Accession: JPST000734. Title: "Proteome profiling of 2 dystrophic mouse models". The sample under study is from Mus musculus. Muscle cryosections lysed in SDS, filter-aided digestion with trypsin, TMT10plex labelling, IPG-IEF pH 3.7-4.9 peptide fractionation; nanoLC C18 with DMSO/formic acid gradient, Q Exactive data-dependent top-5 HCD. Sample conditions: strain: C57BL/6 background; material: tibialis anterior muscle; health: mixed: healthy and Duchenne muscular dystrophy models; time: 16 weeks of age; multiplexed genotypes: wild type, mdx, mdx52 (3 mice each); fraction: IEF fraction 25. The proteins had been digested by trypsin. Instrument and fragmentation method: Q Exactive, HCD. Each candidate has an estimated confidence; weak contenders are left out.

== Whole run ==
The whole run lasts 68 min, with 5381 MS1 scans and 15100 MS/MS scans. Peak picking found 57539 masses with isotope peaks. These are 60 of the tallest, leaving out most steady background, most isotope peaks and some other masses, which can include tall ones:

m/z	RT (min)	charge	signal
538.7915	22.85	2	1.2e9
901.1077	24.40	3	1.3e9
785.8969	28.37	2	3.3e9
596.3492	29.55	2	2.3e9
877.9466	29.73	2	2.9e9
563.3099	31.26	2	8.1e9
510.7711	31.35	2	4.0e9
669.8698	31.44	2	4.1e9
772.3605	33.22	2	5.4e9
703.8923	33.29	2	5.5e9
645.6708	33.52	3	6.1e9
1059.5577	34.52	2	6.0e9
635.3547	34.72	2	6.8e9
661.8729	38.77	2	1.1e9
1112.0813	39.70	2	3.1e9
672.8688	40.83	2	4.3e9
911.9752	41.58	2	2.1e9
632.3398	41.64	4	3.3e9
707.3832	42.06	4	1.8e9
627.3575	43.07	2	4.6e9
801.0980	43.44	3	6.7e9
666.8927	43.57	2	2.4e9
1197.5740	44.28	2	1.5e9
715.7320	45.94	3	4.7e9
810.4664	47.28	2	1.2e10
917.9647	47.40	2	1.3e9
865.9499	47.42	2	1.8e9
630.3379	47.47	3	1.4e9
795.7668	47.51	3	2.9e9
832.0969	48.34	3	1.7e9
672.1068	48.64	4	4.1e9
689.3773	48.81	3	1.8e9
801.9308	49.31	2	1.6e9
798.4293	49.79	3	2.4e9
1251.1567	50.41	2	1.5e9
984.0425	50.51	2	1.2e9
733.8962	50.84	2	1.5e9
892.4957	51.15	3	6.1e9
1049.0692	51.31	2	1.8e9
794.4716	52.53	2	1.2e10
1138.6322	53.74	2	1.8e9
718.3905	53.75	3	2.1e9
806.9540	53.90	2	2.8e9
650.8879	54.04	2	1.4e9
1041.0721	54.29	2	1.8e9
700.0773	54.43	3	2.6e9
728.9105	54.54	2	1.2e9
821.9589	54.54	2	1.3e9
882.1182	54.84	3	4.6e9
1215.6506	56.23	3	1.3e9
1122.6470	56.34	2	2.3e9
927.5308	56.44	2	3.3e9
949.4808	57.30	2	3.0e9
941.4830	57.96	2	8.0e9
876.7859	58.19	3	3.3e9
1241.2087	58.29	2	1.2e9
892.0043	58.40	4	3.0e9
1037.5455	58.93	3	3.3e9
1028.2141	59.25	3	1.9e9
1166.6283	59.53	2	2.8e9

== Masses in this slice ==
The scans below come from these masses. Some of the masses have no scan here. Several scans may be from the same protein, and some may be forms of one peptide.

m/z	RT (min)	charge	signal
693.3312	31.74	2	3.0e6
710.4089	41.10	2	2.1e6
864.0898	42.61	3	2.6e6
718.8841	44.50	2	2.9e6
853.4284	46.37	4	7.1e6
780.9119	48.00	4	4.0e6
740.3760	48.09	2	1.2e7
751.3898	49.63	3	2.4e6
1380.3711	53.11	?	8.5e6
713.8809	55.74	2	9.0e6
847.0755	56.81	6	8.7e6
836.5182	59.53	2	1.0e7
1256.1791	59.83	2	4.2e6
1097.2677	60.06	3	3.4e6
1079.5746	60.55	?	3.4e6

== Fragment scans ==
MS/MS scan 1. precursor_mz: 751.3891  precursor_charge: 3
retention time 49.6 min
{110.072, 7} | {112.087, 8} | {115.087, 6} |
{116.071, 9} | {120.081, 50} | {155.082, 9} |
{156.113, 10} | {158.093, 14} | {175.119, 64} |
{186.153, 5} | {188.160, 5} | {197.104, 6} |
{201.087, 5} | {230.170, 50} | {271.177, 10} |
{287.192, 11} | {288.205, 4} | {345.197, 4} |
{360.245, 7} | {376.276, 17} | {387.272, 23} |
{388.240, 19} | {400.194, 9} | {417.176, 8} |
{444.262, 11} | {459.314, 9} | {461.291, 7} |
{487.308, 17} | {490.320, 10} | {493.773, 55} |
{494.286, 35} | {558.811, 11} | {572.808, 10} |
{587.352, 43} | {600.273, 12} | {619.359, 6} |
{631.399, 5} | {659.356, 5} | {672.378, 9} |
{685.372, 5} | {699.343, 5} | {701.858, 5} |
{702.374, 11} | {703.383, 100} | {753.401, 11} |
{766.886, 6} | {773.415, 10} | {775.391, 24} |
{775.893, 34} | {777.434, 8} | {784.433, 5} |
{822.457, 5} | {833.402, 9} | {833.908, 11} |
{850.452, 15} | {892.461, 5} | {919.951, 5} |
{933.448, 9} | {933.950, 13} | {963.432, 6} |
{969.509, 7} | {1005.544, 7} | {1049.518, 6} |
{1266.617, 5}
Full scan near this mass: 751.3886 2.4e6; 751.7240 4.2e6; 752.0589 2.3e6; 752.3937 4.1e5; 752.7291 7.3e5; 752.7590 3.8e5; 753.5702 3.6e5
Match: [+229.1629]-GTVTDFPGFDGRADAEVLR
Probability correct: 0.99
Labelled peaks:
112.087	R-NH3 immonium
120.081	F immonium
155.082	internal PG
158.093	y(1)-NH3
175.119	y(1)
201.087	internal AE
230.170	whole tag
271.177	y(2)-NH3
287.192	b(1)
288.205	y(2)
360.245	a(2)
387.272	y(3)
388.240	b(2)
400.194	internal DGRA
417.176	internal DFPG
459.314	a(3)
487.308	b(3)
493.773	y(9)(2+)
587.352	y(5)
685.372	b(5)-H2O
701.858	y(13)(2+)
702.374	y(6)
703.383	b(5)
766.886	b(13)-H2O(2+)
773.415	y(7)
775.391	y(14)(2+)
775.893	b(13)(2+)
822.457	a(6)
833.402	b(14)(2+)
833.908	b(14)(2+) M+1
850.452	b(6)
933.448	b(16)(2+)
933.950	b(16)(2+) M+1
969.509	y(9)-NH3
1266.617	b(10)

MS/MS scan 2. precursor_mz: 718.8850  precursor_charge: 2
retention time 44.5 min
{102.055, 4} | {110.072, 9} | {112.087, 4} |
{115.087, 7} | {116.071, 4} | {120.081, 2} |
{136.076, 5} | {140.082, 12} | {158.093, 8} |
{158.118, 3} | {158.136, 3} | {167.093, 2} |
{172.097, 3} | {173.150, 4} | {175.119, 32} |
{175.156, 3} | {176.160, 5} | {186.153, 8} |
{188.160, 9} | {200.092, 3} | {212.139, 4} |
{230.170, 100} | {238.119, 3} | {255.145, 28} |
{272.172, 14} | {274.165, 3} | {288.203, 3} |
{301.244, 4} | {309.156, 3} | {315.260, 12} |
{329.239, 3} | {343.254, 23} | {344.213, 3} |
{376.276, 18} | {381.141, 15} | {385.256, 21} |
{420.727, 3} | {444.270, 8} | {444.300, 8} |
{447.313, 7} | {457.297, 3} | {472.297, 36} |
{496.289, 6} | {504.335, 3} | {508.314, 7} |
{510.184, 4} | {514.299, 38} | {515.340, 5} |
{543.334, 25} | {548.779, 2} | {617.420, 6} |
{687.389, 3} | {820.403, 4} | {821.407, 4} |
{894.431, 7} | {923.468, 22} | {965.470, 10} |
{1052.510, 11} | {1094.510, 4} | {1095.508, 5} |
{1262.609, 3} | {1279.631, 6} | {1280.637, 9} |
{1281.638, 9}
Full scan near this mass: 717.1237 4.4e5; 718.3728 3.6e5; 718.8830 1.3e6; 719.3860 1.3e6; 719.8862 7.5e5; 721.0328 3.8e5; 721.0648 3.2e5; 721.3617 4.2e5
Match: [+229.1629]-LEAPD[-18.0106]ADELPR
Probability correct: 0.45
Lower-ranked matches: [+229.1629]-LEAPDAD[-18.0106]ELPR - 0.40
The peaks do not settle the modification site.
Labelled peaks, assuming the first:
102.055	E immonium
112.087	R-NH3 immonium
158.093	y(1)-NH3
175.119	y(1)
230.170	whole tag
255.145	y(2)-NH3
272.172	y(2)
315.260	a(1)
343.254	b(1)
381.141	internal PD[-18.0106]AD
385.256	y(3)
444.300	a(2)
472.297	b(2)
496.289	y(4)-H2O
510.184	internal PD[-18.0106]ADE
514.299	y(4)
515.340	a(3)
543.334	b(3)
894.431	y(8)
923.468	b(7)
965.470	y(9)
1052.510	b(8)
1094.510	y(10)
1095.508	y(10) M+1

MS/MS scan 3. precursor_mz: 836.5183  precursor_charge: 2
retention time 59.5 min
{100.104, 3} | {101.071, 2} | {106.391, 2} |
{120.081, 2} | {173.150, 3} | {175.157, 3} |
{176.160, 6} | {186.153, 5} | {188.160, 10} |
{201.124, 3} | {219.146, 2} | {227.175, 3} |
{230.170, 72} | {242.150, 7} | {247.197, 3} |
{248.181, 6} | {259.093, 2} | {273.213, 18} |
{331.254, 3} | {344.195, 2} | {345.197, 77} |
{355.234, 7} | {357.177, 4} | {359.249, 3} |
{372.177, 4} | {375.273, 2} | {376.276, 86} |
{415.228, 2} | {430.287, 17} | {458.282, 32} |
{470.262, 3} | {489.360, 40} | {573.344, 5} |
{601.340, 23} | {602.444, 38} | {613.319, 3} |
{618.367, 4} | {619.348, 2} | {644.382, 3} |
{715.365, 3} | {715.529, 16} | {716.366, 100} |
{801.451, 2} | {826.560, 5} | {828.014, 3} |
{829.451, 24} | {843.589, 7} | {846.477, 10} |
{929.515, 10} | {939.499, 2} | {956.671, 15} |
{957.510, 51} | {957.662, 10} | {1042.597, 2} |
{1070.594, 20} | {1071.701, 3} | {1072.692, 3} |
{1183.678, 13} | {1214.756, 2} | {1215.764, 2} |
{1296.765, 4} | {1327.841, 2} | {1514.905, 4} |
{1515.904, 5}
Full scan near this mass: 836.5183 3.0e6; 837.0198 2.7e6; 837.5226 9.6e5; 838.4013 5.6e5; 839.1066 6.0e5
Match: [+229.1629]-DLE[+14.0157]DLQILIK[+229.1629]
Probability correct: 0.90
Labelled peaks:
101.071	Q immonium
227.175	internal IL
230.170	whole tag
242.150	internal LQ
259.093	internal E[+14.0157]D
345.197	b(1)
355.234	internal LQI
357.177	internal DLQ
359.249	y(1)-NH3
372.177	internal LE[+14.0157]D
376.276	y(1)
430.287	a(2)
458.282	b(2)
470.262	internal DLQI
489.360	y(2)
573.344	a(3)
601.340	b(3)
602.444	y(3)
715.529	y(4)
716.366	b(4)
801.451	a(5)
826.560	y(5)-NH3
828.014	precursor-NH3(2+)
829.451	b(5)
843.589	y(5)
929.515	a(6)
939.499	b(6)-H2O
956.671	y(6)
957.510	b(6)
1042.597	a(7)
1070.594	b(7)
1071.701	y(7)
1183.678	b(8)
1214.756	y(8)
1215.764	y(8) M+1
1296.765	b(9)
1327.841	y(9)

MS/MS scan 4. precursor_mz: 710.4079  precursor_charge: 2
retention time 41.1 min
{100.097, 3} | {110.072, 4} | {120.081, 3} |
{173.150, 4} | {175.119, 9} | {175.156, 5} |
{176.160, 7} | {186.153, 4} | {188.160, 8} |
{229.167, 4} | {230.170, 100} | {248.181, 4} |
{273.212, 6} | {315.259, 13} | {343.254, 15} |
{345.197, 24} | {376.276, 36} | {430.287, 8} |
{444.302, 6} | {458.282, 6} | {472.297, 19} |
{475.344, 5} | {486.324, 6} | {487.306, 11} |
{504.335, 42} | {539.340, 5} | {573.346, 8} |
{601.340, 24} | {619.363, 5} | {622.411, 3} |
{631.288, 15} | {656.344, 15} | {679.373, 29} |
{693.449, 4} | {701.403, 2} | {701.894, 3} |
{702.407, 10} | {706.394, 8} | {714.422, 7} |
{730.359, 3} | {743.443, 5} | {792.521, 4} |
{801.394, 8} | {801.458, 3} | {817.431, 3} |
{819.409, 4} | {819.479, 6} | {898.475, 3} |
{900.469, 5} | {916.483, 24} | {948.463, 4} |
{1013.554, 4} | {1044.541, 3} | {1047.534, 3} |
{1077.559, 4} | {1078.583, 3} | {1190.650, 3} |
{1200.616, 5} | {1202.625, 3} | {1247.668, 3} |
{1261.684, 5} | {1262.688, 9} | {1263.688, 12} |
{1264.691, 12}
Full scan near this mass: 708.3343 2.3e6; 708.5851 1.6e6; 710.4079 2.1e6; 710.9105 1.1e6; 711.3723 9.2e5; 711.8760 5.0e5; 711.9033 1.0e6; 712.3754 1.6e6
Match: [+229.1629]-LEELSDQK[+229.1629]
Probability correct: 0.99
Labelled peaks:
230.170	whole tag
315.259	a(1)
343.254	b(1)
376.276	y(1)
444.302	a(2)
472.297	b(2)
486.324	y(2)-H2O
487.306	y(2)-NH3
504.335	y(2)
573.346	a(3)
601.340	b(3)
619.363	y(3)
701.403	precursor-H2O(2+)
701.894	precursor-NH3(2+)
706.394	y(4)
714.422	b(4)
801.458	b(5)
819.479	y(5)
898.475	b(6)-H2O
916.483	b(6)
1044.541	b(7)
1077.559	y(7)

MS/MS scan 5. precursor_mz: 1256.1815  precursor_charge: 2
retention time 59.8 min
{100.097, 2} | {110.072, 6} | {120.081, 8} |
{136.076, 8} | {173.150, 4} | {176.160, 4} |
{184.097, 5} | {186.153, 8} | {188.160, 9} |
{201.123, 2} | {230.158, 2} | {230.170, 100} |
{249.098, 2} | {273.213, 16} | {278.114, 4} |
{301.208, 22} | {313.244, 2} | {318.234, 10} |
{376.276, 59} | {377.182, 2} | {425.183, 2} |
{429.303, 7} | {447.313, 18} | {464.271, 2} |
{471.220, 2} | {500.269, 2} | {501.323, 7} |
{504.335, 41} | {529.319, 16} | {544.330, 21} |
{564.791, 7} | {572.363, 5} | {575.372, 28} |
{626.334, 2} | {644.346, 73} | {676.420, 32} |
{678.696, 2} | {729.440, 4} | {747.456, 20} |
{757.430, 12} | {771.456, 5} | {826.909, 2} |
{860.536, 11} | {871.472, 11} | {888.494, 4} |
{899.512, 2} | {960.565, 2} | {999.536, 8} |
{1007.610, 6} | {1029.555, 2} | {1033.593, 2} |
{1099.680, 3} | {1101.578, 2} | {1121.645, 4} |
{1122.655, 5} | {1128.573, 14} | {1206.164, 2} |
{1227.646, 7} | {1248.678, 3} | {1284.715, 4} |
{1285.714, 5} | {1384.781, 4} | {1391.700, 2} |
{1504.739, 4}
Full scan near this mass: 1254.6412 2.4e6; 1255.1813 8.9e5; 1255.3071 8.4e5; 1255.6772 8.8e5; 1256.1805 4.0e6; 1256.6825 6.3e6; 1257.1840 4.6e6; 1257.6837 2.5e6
Match: [+229.1629]-AK[+100.0160]DINQEVYNFLATAGAK[+229.1629]
Probability correct: 0.90
Labelled peaks:
120.081	F immonium
136.076	Y immonium
230.170	whole tag
273.213	a(1)
278.114	internal YN
301.208	b(1)
376.276	y(1)
377.182	internal VYN
425.183	internal YNF
429.303	y(2)-H2O
447.313	y(2)
471.220	internal DINQ
501.323	a(2)
504.335	y(3)
529.319	b(2)
575.372	y(4)
626.334	b(3)-H2O
644.346	b(3)
676.420	y(5)
729.440	y(6)-H2O
747.456	y(6)
757.430	b(4)
860.536	y(7)
871.472	b(5)
999.536	b(6)
1007.610	y(8)
1121.645	y(9)
1122.655	y(9) M+1
1128.573	b(7)
1227.646	b(8)
1284.715	y(10)
1285.714	y(10) M+1
1504.739	b(10)

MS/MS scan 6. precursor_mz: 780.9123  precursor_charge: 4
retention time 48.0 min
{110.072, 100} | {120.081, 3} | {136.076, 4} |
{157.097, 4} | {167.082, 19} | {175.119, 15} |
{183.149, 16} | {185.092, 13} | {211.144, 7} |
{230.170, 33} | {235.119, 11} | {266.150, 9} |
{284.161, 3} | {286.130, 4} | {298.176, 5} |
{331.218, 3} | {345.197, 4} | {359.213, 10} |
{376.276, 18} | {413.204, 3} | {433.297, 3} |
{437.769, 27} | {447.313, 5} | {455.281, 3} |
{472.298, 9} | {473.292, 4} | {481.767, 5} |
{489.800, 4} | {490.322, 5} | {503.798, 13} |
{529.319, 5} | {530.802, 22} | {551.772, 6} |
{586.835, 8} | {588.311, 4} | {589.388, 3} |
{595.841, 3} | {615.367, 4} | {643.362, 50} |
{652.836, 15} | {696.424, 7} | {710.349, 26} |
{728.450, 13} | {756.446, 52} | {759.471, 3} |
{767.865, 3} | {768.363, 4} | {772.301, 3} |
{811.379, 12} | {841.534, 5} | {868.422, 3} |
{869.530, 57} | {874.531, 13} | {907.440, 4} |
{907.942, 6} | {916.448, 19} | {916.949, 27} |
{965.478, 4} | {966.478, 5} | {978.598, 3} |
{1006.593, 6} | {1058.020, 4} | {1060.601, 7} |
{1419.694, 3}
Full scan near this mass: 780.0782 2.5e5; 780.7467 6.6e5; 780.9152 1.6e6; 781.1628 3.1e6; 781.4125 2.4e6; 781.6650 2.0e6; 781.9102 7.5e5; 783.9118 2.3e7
Match: [+229.1629]-EIGNLLHPSVPISN[+0.9840]DEDADNK[+229.1629]VER
Probability correct: 0.99
Labelled peaks:
110.072	H immonium
157.097	internal PS-CO
167.082	internal PS-H2O
175.119	y(1)
183.149	internal PI-CO
185.092	internal PS
211.144	internal PI
230.170	whole tag
235.119	internal HP
266.150	internal PSV-H2O
284.161	internal PSV
298.176	internal PIS
331.218	a(1)
359.213	b(1)
413.204	internal PISN[+0.9840]
437.769	y(5)(2+)
472.298	b(2)
503.798	b(7)(2+)
529.319	b(3)
530.802	y(7)(2+)
586.835	b(9)-H2O(2+)
588.311	y(8)(2+)
595.841	b(9)(2+)
615.367	a(4)
643.362	b(4)
652.836	y(9)(2+)
710.349	y(10)(2+)
728.450	a(5)
756.446	b(5)
767.865	y(11)(2+)
768.363	y(11)(2+) M+1
811.379	y(12)(2+)
841.534	a(6)
869.530	b(6)
874.531	y(5)
907.440	y(14)-H2O(2+)
907.942	y(14)-NH3(2+)
916.448	y(14)(2+)
916.949	y(14)(2+) M+1
978.598	a(7)
1006.593	b(7)
1058.020	y(17)(2+)
1060.601	y(7)
1419.694	y(10)

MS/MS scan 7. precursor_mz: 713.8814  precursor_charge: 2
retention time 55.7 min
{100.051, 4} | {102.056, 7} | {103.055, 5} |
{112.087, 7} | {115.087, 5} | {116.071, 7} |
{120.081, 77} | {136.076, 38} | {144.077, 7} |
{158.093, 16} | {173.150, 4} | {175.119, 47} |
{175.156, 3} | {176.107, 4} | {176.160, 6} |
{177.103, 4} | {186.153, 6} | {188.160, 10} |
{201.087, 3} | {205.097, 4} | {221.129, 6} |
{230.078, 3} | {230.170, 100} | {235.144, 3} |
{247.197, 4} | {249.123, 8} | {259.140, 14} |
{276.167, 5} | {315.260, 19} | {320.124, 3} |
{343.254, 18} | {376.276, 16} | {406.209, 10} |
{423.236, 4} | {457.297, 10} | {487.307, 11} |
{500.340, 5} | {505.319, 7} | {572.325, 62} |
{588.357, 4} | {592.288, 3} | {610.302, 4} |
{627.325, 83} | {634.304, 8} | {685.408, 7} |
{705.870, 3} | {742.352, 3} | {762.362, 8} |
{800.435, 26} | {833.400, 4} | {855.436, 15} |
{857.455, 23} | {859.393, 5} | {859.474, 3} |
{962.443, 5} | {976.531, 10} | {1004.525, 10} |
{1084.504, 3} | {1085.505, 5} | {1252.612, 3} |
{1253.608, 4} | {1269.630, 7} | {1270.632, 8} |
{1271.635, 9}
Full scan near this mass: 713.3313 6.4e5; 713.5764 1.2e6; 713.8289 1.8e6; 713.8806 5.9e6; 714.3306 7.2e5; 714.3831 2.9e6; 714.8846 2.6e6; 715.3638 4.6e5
Match: [+229.1629]-LNDIDGFFTR
Probability correct: 0.99
Labelled peaks:
112.087	R-NH3 immonium
120.081	F immonium
158.093	y(1)-NH3
175.119	y(1)
177.103	internal GF-CO
205.097	internal GF
221.129	internal FT-CO
230.078	internal ND
230.170	whole tag
249.123	internal FT
259.140	y(2)-NH3
276.167	y(2)
315.260	a(1)
320.124	internal DGF
343.254	b(1)
406.209	y(3)-NH3
423.236	y(3)
457.297	b(2)
572.325	b(3)
610.302	y(5)-NH3
627.325	y(5)
685.408	b(4)
742.352	y(6)
800.435	b(5)
855.436	y(7)
857.455	b(6)
976.531	a(7)
1004.525	b(7)
1084.504	y(9)

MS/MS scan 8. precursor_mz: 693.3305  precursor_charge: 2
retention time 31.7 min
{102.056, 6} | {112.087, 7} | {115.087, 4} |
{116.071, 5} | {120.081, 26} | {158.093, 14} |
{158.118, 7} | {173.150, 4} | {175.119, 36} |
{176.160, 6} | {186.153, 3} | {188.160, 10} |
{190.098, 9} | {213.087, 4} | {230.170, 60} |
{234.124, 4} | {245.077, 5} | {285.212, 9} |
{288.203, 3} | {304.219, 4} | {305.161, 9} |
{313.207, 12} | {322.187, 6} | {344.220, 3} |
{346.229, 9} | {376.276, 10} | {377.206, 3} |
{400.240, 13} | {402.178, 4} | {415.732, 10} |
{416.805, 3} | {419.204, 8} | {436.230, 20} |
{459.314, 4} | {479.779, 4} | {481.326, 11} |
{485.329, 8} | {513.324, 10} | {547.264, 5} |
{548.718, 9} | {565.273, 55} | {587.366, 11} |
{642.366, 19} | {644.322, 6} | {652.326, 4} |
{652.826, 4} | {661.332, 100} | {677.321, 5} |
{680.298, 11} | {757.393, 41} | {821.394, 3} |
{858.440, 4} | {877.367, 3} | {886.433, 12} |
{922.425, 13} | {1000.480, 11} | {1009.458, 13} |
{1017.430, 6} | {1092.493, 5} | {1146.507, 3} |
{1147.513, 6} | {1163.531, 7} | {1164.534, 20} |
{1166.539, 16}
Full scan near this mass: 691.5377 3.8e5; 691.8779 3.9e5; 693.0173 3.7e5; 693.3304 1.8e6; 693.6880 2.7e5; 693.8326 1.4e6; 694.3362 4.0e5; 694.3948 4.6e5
Match: [+229.1629]-M[+15.9949]SIEDENFR
Probability correct: 0.99
Labelled peaks:
102.056	E immonium
112.087	R-NH3 immonium
120.081	F immonium
158.093	y(1)-NH3
175.119	y(1)
230.170	whole tag
305.161	y(2)-NH3
322.187	y(2)
377.206	b(1)
400.240	b(2)-CH4SO
419.204	y(3)-NH3
436.230	y(3)
513.324	b(3)-CH4SO
547.264	y(4)-H2O
565.273	y(4)
642.366	b(4)-CH4SO
661.332	precursor-CH4SO(2+)
680.298	y(5)
757.393	b(5)-CH4SO
821.394	b(5)
886.433	b(6)-CH4SO
922.425	y(7)
1000.480	b(7)-CH4SO
1009.458	y(8)

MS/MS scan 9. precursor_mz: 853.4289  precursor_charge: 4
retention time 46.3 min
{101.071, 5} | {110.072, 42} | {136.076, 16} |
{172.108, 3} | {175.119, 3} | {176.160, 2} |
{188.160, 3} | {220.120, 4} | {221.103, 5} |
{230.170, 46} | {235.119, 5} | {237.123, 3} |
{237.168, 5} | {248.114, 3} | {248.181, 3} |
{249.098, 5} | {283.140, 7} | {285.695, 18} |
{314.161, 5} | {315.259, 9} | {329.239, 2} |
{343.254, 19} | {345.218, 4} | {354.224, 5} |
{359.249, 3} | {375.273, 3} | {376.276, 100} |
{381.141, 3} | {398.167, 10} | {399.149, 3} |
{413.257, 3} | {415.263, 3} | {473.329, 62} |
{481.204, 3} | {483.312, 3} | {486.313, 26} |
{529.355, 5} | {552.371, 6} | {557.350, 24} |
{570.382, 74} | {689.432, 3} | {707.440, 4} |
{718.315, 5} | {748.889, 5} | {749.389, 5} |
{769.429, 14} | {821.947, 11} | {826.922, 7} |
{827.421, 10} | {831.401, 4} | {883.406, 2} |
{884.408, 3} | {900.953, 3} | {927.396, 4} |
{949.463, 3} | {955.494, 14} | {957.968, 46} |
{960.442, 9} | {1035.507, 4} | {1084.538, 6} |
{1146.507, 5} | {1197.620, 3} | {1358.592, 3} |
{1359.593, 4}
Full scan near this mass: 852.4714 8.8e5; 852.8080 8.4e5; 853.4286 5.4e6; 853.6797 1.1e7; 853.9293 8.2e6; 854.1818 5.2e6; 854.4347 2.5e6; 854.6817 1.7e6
Match: [+229.1629]-LE[+14.0157]APDADELPRSDFDPGQDTYQHPPK[+229.1629]
Probability correct: 0.90
Labelled peaks:
101.071	Q immonium
110.072	H immonium
136.076	Y immonium
230.170	whole tag
235.119	internal HP
237.168	y(2)(2+)
283.140	internal PGQ
285.695	y(3)(2+)
315.259	a(1)
343.254	b(1)
354.224	y(4)(2+)
359.249	y(1)-NH3
376.276	y(1)
398.167	internal DPGQ
399.149	internal PDAD
473.329	y(2)
486.313	b(2)
529.355	a(3)
552.371	y(3)-H2O
557.350	b(3)
570.382	y(3)
689.432	y(4)-H2O
707.440	y(4)
718.315	internal PRSDFD
748.889	y(11)(2+)
749.389	y(11)(2+) M+1
769.429	b(5)
826.922	b(13)(2+)
827.421	b(13)(2+) M+1
949.463	b(15)-NH3(2+)
955.494	b(7)
957.968	b(15)(2+)
1084.538	b(8)
1197.620	b(9)

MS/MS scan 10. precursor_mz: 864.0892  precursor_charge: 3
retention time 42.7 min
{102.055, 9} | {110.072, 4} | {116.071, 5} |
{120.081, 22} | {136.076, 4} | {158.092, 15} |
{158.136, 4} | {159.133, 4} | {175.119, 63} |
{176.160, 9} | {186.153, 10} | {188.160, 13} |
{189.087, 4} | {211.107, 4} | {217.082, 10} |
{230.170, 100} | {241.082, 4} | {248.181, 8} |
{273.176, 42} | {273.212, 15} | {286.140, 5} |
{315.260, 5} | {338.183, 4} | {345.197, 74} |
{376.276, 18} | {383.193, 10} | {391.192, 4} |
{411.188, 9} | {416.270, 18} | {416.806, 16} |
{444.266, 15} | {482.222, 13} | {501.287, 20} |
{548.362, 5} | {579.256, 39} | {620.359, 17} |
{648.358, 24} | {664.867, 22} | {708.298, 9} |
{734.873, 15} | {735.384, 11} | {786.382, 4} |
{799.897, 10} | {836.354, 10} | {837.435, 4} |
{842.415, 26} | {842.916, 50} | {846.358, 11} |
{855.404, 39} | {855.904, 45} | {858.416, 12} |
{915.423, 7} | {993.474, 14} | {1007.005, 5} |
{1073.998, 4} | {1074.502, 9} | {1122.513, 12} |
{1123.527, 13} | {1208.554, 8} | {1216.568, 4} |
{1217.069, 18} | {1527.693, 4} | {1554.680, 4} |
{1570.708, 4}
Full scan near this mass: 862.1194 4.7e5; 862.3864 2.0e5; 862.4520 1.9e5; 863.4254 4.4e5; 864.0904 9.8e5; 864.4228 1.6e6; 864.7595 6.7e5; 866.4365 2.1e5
Match: [+229.1629]-DVGFSEEEFQK[+229.1629]QEGMSER
Probability correct: 0.99
Labelled peaks:
102.055	E immonium
120.081	F immonium
158.092	y(1)-NH3
175.119	y(1)
189.087	internal SE-CO
217.082	internal SE
230.170	whole tag
345.197	b(1)
391.192	y(3)
416.270	a(2)
444.266	b(2)
501.287	b(3)
579.256	y(5)
620.359	a(4)
648.358	b(4)
708.298	y(6)
734.873	y(10)(2+)
735.384	b(5)
836.354	y(7)
855.404	y(12)-NH3(2+)
855.904	y(12)-NH3(2+) M+1
858.416	precursor-NH3(3+)
993.474	b(7)
1073.998	y(16)(2+)
1074.502	y(16)(2+) M+1
1122.513	b(8)
1123.527	y(17)(2+)

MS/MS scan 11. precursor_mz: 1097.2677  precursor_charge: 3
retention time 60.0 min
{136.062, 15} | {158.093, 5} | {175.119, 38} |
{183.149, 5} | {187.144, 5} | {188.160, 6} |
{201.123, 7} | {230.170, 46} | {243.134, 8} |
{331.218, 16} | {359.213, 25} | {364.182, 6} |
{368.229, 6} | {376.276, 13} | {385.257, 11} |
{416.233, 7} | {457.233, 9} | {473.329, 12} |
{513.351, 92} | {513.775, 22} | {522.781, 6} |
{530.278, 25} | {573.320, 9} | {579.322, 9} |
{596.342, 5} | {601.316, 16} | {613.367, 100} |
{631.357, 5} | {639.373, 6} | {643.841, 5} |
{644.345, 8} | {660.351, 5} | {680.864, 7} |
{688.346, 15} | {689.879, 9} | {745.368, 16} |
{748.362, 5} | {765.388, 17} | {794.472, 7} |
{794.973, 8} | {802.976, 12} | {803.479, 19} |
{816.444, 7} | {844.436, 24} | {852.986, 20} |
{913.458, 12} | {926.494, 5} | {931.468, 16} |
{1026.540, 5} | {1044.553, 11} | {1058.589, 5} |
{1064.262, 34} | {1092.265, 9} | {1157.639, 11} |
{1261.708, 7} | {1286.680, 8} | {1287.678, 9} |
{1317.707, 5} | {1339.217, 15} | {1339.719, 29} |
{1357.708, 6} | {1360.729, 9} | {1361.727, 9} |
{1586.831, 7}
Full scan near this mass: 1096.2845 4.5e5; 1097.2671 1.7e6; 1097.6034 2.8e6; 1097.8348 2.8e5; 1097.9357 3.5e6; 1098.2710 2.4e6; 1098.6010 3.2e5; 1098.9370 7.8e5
Match: [+229.1629]-EGNASGVSLLEALDTILPPTRPTDK[+100.0160]PLR
Probability correct: 0.90
Labelled peaks:
158.093	y(1)-NH3
175.119	y(1)
201.123	internal SL
230.170	whole tag
243.134	internal LE
331.218	a(1)
359.213	b(1)
368.229	y(3)-NH3
385.257	y(3)
416.233	b(2)
530.278	b(3)
573.320	a(4)
596.342	y(4)-NH3
601.316	b(4)
613.367	y(4)
660.351	a(5)
680.864	y(11)-NH3(2+)
688.346	b(5)
745.368	b(6)
816.444	a(7)
844.436	b(7)
852.986	y(14)(2+)
913.458	b(8)-H2O
926.494	y(7)
931.468	b(8)
1026.540	b(9)-H2O
1044.553	b(9)
1157.639	b(10)
1286.680	b(11)
1287.678	b(11) M+1
1339.217	b(24)(2+)
1339.719	b(24)(2+) M+1
1357.708	b(12)
1360.729	y(11)-NH3
1361.727	y(11)-NH3 M+1

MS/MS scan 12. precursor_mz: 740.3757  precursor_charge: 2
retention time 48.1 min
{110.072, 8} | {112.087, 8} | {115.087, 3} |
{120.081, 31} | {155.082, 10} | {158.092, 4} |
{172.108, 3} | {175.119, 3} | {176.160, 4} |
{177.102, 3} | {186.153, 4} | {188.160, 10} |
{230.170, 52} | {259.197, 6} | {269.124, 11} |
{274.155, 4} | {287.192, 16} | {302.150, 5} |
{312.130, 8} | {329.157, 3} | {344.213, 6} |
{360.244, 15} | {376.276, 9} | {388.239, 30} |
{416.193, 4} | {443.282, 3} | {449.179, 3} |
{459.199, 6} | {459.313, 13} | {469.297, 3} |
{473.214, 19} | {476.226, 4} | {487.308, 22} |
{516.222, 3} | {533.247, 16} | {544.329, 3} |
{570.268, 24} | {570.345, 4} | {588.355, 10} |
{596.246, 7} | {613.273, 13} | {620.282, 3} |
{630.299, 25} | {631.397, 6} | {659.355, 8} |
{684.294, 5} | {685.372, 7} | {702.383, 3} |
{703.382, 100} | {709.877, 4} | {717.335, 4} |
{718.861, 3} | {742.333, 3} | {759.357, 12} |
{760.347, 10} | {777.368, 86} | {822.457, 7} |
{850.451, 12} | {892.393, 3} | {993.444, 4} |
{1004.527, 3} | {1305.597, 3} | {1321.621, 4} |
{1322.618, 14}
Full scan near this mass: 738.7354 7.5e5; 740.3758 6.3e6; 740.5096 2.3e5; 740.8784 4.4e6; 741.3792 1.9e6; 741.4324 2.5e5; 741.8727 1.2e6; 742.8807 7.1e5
Relative to scan 1, the neutral mass is about 772.41 Da lighter. Recurring here: that scan's b(1), b(2), b(3), b(5), b(6) and y(1).
Match: [+229.1629]-GTVTDFPGFD[-18.0106]GR
Probability correct: 0.90
Labelled peaks:
112.087	R-NH3 immonium
120.081	F immonium
155.082	internal PG
158.092	y(1)-NH3
175.119	y(1)
230.170	whole tag
259.197	a(1)
287.192	b(1)
302.150	internal FPG
312.130	y(3)-NH3
329.157	y(3)
360.244	a(2)
388.239	b(2)
459.199	y(4)-NH3
459.313	a(3)
469.297	b(3)-H2O
476.226	y(4)
487.308	b(3)
516.222	y(5)-NH3
533.247	y(5)
570.345	b(4)-H2O
588.355	b(4)
613.273	y(6)-NH3
630.299	y(6)
685.372	b(5)-H2O
703.382	b(5)
759.357	y(7)-H2O
760.347	y(7)-NH3
777.368	y(7)
822.457	a(6)
850.451	b(6)
892.393	y(8)
993.444	y(9)
1004.527	b(8)

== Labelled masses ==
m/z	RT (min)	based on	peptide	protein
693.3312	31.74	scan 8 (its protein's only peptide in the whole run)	[+229.1629]-M[+15.9949]SIEDENFR	Zc3h14 (rests on one peptide)
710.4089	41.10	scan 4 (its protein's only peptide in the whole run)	[+229.1629]-LEELSDQK[+229.1629]	Itpr3 (rests on one peptide)
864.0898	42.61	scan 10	[+229.1629]-DVGFSEEEFQK[+229.1629]QEGMSER	Rilpl1
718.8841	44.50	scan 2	[+229.1629]-LEAPD[-18.0106]ADELPR (site uncertain)	Aco2
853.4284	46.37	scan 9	[+229.1629]-LE[+14.0157]APDADELPRSDFDPGQDTYQHPPK[+229.1629]	Aco2
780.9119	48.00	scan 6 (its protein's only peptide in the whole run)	[+229.1629]-EIGNLLHPSVPISN[+0.9840]DEDADNK[+229.1629]VER	Sars1 (rests on one peptide)
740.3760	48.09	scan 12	[+229.1629]-GTVTDFPGFD[-18.0106]GR	Anxa5
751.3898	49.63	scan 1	[+229.1629]-GTVTDFPGFDGRADAEVLR	Anxa5
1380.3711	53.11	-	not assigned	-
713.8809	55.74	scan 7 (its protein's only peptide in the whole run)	[+229.1629]-LNDIDGFFTR	Qsox1 (rests on one peptide)
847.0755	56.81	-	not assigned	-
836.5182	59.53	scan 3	[+229.1629]-DLE[+14.0157]DLQILIK[+229.1629]	Aco2
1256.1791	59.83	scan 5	[+229.1629]-AK[+100.0160]DINQEVYNFLATAGAK[+229.1629]	Aco2
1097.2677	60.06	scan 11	[+229.1629]-EGNASGVSLLEALDTILPPTRPTDK[+100.0160]PLR	Eef1a2
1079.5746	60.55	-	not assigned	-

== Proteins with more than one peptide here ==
- Scans 1 and 12: 2 peptides of Annexin A5 (Anxa5, P48036). These scans cover residues 5-23 of its 319 residues.
- Scans 2, 3, 5 and 9: 4 peptides of Aconitate hydratase, mitochondrial (Aco2, Q99KI0). These scans cover residues 143-160, 524-549 and 578-587 of its 780 residues.